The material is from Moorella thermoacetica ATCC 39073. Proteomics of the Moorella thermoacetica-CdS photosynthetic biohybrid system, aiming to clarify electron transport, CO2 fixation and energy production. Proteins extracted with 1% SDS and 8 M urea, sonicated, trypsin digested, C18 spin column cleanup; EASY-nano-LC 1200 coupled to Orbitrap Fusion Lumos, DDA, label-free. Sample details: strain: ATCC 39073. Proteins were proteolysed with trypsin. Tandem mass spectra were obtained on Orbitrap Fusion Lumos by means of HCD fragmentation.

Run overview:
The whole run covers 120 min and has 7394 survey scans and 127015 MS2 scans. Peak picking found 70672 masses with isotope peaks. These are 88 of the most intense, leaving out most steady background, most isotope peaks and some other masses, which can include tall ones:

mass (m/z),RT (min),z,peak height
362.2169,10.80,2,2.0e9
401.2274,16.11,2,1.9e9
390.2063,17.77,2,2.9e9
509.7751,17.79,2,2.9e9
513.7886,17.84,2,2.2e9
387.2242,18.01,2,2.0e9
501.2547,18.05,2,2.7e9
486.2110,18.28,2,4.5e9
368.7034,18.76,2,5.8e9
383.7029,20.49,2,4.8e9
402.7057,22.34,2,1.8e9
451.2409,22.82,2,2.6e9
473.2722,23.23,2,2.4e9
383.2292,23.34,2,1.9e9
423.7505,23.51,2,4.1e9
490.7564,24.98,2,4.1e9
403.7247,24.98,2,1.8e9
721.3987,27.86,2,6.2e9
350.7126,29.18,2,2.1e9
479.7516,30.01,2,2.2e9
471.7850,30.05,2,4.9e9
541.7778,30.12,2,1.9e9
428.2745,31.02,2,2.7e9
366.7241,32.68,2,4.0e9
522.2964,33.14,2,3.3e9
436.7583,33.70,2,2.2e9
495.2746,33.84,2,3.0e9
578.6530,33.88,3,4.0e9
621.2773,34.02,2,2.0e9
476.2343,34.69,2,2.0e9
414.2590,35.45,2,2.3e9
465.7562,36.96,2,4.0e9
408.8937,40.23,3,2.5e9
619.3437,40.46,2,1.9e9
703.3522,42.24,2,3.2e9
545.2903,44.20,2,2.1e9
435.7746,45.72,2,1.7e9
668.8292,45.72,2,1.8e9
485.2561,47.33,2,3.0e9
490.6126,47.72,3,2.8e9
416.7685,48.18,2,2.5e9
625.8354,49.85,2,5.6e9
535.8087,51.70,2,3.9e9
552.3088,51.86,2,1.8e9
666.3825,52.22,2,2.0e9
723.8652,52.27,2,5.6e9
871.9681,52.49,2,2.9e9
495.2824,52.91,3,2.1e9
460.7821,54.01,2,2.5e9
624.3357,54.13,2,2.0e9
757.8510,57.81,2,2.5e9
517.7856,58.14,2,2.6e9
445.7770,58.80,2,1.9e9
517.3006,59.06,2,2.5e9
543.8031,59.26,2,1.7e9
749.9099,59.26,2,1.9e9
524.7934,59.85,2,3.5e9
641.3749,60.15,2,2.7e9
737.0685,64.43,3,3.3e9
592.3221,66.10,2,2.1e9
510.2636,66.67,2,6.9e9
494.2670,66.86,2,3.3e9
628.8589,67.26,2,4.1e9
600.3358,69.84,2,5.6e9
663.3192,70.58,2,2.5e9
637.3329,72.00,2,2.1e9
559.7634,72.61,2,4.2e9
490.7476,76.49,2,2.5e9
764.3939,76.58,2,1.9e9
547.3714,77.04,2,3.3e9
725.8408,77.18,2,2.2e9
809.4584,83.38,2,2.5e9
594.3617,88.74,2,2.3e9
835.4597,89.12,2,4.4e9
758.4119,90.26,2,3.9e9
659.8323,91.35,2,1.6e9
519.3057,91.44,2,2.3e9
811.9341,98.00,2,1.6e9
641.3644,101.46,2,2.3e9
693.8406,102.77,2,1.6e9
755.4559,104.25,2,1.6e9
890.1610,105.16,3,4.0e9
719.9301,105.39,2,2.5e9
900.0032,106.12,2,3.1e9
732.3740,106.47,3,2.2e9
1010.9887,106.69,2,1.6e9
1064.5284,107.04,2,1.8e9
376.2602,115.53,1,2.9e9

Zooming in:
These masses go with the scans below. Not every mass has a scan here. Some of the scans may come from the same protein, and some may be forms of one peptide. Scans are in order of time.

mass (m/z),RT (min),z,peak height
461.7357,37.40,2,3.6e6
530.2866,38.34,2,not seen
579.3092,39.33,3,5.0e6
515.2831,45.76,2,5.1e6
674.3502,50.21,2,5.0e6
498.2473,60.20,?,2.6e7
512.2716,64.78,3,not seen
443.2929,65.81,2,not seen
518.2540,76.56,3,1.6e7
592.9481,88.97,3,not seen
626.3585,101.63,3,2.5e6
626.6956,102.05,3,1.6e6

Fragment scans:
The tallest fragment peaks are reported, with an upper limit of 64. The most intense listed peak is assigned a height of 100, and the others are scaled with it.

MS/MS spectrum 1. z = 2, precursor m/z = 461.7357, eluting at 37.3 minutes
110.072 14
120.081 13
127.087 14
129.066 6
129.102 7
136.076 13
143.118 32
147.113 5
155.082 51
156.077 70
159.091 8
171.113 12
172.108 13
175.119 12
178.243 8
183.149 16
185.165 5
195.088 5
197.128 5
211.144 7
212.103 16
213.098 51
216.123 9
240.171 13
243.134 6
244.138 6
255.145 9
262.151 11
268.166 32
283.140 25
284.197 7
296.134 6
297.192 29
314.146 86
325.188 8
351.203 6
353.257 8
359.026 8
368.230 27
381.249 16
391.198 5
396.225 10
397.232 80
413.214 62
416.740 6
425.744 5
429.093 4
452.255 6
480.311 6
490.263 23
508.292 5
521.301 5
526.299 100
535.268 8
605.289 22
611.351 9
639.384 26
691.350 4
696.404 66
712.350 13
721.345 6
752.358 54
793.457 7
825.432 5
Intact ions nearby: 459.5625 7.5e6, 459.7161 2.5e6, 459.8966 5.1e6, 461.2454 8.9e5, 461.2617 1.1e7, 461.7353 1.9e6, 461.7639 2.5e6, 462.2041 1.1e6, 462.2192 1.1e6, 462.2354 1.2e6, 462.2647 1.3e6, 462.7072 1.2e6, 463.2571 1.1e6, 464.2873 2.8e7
Interpretation: AVFDVESR
Est. probability: 99%
Alternative assignments: n/a
Source protein: Transcriptional regulator, CdaR family (Moth_2125, Q2RGM2)
Peak labels: 120.08 (Imm-F), 143.12 (a2), 171.11 (b2), 175.12 (y1), 244.14 (y2-H2O), 262.15 (y2), 391.20 (y3), 490.26 (y4), 605.29 (y5), 752.36 (y6)

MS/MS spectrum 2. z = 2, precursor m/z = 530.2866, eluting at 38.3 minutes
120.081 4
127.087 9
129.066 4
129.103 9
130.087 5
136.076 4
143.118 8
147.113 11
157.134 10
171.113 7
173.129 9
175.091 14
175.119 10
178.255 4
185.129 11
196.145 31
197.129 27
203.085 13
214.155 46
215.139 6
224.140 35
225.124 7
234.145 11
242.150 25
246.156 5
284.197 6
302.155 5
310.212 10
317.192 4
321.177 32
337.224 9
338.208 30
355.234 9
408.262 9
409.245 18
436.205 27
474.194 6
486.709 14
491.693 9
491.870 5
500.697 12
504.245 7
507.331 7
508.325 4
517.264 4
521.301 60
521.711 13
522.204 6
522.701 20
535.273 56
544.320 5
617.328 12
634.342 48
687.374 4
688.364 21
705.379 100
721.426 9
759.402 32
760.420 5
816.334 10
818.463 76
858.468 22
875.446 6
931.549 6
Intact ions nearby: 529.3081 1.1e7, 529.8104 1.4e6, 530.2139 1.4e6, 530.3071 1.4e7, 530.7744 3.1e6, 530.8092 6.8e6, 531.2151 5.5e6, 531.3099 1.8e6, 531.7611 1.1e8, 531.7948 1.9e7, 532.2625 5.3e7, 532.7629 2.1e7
Interpretation: ALAELVNDSK
Est. probability: 55%
Alternative assignments: anything else (45%)
Source protein: Transcriptional regulator, CdaR family (Moth_2125, Q2RGM2), if the peptide is right
Peak labels: 129.10 (y1-H2O), 130.09 (y1-NH3), 147.11 (y1), 157.13 (a2), 185.13 (b2), 234.15 (y2), 875.45 (y8)
Further peaks fit a co-eluting peptide: QLIAVVDSSK (2+, m/z 530.31): 242.15 (b2), 321.18 (y3), 355.23 (b3), 436.21 (y4), 535.27 (y5), 634.34 (y6), 705.38 (y7), 818.46 (y8), 931.55 (y9)

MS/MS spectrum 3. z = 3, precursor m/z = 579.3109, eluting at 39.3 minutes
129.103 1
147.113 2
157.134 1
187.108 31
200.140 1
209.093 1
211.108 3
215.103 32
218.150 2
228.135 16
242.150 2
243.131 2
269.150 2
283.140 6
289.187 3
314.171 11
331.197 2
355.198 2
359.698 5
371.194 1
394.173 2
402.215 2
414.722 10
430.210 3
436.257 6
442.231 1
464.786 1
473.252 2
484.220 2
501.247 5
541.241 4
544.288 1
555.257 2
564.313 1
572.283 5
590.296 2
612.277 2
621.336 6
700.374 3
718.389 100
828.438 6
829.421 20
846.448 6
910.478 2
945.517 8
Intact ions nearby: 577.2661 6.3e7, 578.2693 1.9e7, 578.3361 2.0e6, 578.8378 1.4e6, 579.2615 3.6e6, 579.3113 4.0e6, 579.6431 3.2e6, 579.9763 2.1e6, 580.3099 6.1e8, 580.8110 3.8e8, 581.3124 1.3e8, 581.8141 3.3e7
Interpretation: IAEGINQSHQALEIGR
Est. probability: 60%
Alternative assignments: anything else (40%)
Source protein: Transcriptional regulator, CdaR family (Moth_2125, Q2RGM2), if the peptide is right
Peak labels: 157.13 (a2), 314.17 (b3), 371.19 (b4)
Further peaks fit a co-eluting peptide: DVVQPGQFAAK (2+, m/z 580.31): 147.11 (y1), 215.10 (b2), 218.15 (y2), 289.19 (y3), 436.26 (y4), 442.23 (b4), 564.31 (y5), 621.34 (y6), 718.39 (y7), 846.45 (y8), 945.52 (y9)

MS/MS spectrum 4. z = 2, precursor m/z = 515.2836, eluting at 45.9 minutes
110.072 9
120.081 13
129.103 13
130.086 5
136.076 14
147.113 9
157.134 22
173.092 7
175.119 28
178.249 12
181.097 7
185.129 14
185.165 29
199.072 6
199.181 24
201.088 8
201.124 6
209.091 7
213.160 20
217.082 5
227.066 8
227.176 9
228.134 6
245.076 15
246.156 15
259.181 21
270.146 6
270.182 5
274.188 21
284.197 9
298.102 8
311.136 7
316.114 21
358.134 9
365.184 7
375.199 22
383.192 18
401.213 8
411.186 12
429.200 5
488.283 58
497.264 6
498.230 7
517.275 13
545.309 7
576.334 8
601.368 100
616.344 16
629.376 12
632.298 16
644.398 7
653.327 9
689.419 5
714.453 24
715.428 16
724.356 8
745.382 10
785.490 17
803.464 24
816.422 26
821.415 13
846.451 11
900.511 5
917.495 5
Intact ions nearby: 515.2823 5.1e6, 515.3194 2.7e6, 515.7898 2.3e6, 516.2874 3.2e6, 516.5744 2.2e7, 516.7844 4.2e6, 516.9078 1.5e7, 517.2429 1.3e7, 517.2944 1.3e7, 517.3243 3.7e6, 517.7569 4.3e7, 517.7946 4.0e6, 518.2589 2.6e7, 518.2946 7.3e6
Interpretation: EDAIILAER
Est. probability: 99%
Alternative assignments: n/a
Source protein: Transcriptional regulator, CdaR family (Moth_2125, Q2RGM2)
Peak labels: 175.12 (y1), 217.08 (a2), 227.07 (b2-H2O), 245.08 (b2), 298.10 (b3-H2O), 316.11 (b3), 375.20 (y3), 411.19 (b4-H2O), 429.20 (b4), 488.28 (y4), 601.37 (y5), 714.45 (y6), 785.49 (y7), 900.51 (y8)
Further peaks fit a co-eluting peptide: VLALDGVDAR (2+, m/z 514.79): 213.16 (b2), 246.16 (y2), 284.20 (b3), 517.28 (y5), 632.30 (y6), 745.38 (y7), 816.42 (y8)

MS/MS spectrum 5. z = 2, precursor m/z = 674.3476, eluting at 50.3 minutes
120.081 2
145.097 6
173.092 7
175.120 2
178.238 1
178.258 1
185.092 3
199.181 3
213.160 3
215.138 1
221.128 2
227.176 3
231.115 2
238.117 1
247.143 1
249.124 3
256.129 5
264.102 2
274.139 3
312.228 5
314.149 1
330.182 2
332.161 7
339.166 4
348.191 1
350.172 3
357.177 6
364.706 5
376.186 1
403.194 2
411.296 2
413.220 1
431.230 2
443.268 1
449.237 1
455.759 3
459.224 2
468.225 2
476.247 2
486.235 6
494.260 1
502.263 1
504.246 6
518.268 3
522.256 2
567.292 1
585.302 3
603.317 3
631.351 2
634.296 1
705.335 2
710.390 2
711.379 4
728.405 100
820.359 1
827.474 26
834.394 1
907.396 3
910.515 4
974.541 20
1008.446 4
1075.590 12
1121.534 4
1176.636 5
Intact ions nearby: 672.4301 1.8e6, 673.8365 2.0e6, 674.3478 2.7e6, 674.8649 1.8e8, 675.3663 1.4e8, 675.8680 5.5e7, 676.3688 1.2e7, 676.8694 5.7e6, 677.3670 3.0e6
Interpretation: ILLTSDAAEMQR
Est. probability: 90%
Alternative assignments: n/a
Source protein: Transcriptional regulator, CdaR family (Moth_2125, Q2RGM2)
Peak labels: 175.12 (y1), 199.18 (a2), 227.18 (b2), 634.30 (y5), 705.34 (y6), 820.36 (y7), 907.40 (y8), 1008.45 (y9), 1121.53 (y10)
Further peaks fit a co-eluting peptide: TATTFVPLGNATR (2+, m/z 674.86): 173.09 (b2), 274.14 (b3), 518.27 (y5), 522.26 (b5), 631.35 (y6), 728.41 (y7), 827.47 (y8), 974.54 (y9), 1075.59 (y10), 1176.64 (y11)

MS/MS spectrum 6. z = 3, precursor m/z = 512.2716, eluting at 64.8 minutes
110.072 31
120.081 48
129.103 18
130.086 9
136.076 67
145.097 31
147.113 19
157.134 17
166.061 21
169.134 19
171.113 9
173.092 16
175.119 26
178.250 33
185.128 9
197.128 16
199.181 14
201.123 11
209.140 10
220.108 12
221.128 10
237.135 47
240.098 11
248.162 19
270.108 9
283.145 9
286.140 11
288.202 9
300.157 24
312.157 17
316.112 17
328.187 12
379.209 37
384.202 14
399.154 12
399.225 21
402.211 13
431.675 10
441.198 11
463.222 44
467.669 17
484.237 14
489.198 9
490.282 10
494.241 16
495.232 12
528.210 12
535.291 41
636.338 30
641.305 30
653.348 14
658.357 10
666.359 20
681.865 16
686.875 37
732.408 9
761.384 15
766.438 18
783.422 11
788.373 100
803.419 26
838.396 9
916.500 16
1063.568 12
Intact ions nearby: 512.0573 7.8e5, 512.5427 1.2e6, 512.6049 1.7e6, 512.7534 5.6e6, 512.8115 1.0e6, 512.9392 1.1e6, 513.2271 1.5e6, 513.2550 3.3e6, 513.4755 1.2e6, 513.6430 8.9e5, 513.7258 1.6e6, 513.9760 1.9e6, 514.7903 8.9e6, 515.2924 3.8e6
Interpretation: TADALFIHYNTLR
Est. probability: 99%
Alternative assignments: n/a
Source protein: Transcriptional regulator, CdaR family (Moth_2125, Q2RGM2)
Peak labels: 110.07 (Imm-H), 120.08 (Imm-F), 136.08 (Imm-Y), 145.10 (a2), 173.09 (b2), 175.12 (y1), 270.11 (b3-H2O), 288.20 (y2), 300.16 (DAL internal), 402.21 (y6++), 666.36 (y5), 681.87 (y11++), 803.42 (y6), 916.50 (y7), 1063.57 (y8)

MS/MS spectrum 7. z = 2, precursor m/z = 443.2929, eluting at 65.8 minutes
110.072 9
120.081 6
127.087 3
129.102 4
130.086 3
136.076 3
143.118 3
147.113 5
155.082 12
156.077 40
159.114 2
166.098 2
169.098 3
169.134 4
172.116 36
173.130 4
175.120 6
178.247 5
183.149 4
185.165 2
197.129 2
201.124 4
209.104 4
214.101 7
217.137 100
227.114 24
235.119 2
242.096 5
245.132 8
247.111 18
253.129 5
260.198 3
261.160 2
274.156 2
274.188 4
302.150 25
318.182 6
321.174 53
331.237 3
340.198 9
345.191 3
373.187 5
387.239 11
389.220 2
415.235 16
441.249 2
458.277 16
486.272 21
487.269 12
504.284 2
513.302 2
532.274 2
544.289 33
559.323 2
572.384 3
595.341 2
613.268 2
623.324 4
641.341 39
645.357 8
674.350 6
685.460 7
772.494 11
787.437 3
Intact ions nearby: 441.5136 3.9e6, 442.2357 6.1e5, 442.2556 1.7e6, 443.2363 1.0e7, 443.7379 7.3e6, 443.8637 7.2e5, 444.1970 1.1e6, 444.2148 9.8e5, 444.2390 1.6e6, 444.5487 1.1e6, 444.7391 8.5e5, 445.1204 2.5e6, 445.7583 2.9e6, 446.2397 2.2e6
Interpretation: LSLQLALK
Est. probability: 90%
Alternative assignments: n/a
Source protein: Transcriptional regulator, CdaR family (Moth_2125, Q2RGM2)
Peak labels: 129.10 (y1-H2O), 130.09 (y1-NH3), 147.11 (y1), 173.13 (a2), 201.12 (b2), 260.20 (y2), 331.24 (y3), 572.38 (y5), 685.46 (y6), 772.49 (y7)

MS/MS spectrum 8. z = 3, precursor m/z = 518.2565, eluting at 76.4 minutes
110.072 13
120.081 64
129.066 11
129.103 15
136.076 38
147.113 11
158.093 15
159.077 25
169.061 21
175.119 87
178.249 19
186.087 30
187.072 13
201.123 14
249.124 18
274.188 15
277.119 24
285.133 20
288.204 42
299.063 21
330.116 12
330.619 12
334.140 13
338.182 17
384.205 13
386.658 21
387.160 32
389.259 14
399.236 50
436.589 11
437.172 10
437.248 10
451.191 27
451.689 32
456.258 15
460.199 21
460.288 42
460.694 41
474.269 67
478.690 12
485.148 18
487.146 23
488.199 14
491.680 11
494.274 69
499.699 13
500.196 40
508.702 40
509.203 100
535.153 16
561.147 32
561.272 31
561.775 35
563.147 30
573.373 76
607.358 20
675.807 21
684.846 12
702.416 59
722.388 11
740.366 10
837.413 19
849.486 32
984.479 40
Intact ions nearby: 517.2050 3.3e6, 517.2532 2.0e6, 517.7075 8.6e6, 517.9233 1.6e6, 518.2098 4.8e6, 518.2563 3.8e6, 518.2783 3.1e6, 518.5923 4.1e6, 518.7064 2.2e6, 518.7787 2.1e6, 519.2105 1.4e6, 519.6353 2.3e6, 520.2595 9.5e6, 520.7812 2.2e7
Interpretation: GQVFHFDDLGVYR
Est. probability: 99%
Alternative assignments: n/a
Source protein: Transcriptional regulator, CdaR family (Moth_2125, Q2RGM2)
Peak labels: 110.07 (Imm-H), 120.08 (Imm-F), 136.08 (Imm-Y), 158.09 (a2), 169.06 (b2-NH3), 175.12 (y1), 186.09 (b2), 338.18 (y2), 384.21 (VFH internal), 437.25 (y3), 494.27 (y4), 561.27 (y9++), 561.78 (y9++ M+1), 607.36 (y5), 722.39 (y6), 837.41 (y7), 984.48 (y8)
Further peaks fit a co-eluting peptide: DAFELALTR (2+, m/z 518.28): 187.07 (b2), 334.14 (b3), 460.29 (y4), 573.37 (y5), 702.42 (y6), 849.49 (y7)

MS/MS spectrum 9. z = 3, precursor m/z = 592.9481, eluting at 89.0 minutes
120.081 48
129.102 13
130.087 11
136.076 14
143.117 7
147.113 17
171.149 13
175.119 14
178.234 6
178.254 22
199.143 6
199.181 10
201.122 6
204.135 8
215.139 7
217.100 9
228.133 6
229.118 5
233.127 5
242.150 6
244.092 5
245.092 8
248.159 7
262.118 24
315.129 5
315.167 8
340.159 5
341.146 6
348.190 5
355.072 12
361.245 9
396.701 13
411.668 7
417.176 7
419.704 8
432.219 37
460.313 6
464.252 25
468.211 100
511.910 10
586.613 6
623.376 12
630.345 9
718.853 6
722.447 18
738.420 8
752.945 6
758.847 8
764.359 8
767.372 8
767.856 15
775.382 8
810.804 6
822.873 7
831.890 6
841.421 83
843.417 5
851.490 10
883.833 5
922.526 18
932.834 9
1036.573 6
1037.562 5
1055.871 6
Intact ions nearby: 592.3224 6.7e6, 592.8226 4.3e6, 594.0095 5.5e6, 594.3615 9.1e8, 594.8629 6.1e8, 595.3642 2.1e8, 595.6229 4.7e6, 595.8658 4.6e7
Interpretation: no confident match
Seems to contain ions of: FNAEVYVLTK (2+, m/z 592.32): 147.11 (y1), 248.16 (y2), 262.12 (b2), 361.25 (y3), 460.31 (y4), 623.38 (y5), 722.45 (y6), 851.49 (y7), 922.53 (y8), 1036.57 (y9)

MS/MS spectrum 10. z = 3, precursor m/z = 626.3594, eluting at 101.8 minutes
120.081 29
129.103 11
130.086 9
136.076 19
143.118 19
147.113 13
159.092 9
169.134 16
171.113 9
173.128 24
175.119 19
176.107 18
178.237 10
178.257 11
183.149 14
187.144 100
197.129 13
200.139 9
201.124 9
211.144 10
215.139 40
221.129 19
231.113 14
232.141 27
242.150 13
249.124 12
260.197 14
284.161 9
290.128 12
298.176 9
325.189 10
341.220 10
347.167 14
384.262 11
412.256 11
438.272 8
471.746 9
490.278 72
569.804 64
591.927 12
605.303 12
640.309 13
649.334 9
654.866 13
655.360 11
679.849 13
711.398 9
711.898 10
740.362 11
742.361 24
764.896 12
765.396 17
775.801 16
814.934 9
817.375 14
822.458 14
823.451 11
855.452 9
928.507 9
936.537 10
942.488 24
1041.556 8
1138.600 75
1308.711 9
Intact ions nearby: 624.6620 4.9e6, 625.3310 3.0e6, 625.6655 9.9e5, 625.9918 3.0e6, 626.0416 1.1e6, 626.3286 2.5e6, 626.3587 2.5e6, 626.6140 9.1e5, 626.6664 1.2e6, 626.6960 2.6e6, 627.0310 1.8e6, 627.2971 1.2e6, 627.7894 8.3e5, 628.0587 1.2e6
Interpretation: TLAGLLGLPVSIHDPAFR
Est. probability: 99%
Alternative assignments: n/a
Source protein: Transcriptional regulator, CdaR family (Moth_2125, Q2RGM2)
Peak labels: 120.08 (Imm-F), 143.12 (GL-CO internal), 171.11 (GL internal), 173.13 (SI-CO internal), 175.12 (y1), 183.15 (LP-CO internal), 187.14 (a2), 197.13 (b2-H2O), 201.12 (SI internal), 211.14 (LP internal), 215.14 (b2), 242.15 (LAG internal), 284.16 (PVS internal), 325.19 (b4-H2O), 341.22 (GLLG internal), 438.27 (b5-H2O), 471.75 (y8++), 490.28 (y4), 569.80 (y10++), 605.30 (y5), 649.33 (PVSIHD internal), 654.87 (y12++), 711.40 (y13++), 711.90 (y13++ M+1), 742.36 (y6), 823.45 (y16-NH3++), 855.45 (y7), 942.49 (y8), 1041.56 (y9), 1138.60 (y10), 1308.71 (y12)

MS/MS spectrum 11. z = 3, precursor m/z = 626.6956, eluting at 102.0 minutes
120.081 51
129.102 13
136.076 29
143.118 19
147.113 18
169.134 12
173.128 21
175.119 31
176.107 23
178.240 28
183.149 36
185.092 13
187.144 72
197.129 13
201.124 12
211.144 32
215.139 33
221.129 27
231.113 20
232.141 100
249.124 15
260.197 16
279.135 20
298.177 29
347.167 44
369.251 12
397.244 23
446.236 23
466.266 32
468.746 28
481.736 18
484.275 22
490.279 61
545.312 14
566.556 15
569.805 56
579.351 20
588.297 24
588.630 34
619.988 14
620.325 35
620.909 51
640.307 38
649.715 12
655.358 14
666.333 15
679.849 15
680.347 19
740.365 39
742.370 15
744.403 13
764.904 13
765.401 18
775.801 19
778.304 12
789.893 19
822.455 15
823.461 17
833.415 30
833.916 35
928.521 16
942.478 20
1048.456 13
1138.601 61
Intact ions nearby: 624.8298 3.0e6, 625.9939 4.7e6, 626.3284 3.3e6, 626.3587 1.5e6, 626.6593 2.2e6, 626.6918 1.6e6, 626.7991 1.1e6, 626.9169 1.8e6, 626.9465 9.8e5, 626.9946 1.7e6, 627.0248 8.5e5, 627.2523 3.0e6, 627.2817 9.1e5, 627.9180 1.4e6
Interpretation: TLAGLLGLPVSIHDPAFR isolated at M+1
Est. probability: 85%
Alternative assignments: anything else (15%)
Source protein: Transcriptional regulator, CdaR family (Moth_2125, Q2RGM2)
Peak labels: 120.08 (Imm-F), 175.12 (y1), 187.14 (a2), 197.13 (b2-H2O), 215.14 (b2), 397.24 (LPVS internal), 490.28 (y4), 569.81 (y10++), 742.37 (y6), 823.46 (y16-NH3++), 942.48 (y8), 1138.60 (y10)

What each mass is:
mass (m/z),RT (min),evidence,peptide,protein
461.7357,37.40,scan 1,AVFDVESR,"Transcriptional regulator, CdaR family (Q2RGM2)"
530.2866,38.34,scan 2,ALAELVNDSK (uncertain),"Transcriptional regulator, CdaR family (Q2RGM2), if the peptide is right"
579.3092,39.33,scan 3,IAEGINQSHQALEIGR (uncertain),"Transcriptional regulator, CdaR family (Q2RGM2), if the peptide is right"
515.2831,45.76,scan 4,EDAIILAER,"Transcriptional regulator, CdaR family (Q2RGM2)"
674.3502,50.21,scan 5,ILLTSDAAEMQR,"Transcriptional regulator, CdaR family (Q2RGM2)"
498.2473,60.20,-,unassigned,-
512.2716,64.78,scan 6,TADALFIHYNTLR,"Transcriptional regulator, CdaR family (Q2RGM2)"
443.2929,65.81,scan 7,LSLQLALK,"Transcriptional regulator, CdaR family (Q2RGM2)"
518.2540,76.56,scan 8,GQVFHFDDLGVYR,"Transcriptional regulator, CdaR family (Q2RGM2)"
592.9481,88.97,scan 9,unassigned,-
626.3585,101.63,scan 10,TLAGLLGLPVSIHDPAFR,"Transcriptional regulator, CdaR family (Q2RGM2)"
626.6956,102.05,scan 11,TLAGLLGLPVSIHDPAFR isolated at M+1,"Transcriptional regulator, CdaR family (Q2RGM2)"

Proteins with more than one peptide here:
- Scans 1, 4, 5, 6, 7, 8, 10 and 11: 7 peptides of Transcriptional regulator, CdaR family (Moth_2125, Q2RGM2). These scans cover residues 163-180, 278-285, 303-311, 445-469, 506-518 and 539-546 of its 553 residues. Scans 2 and 3 may belong here too.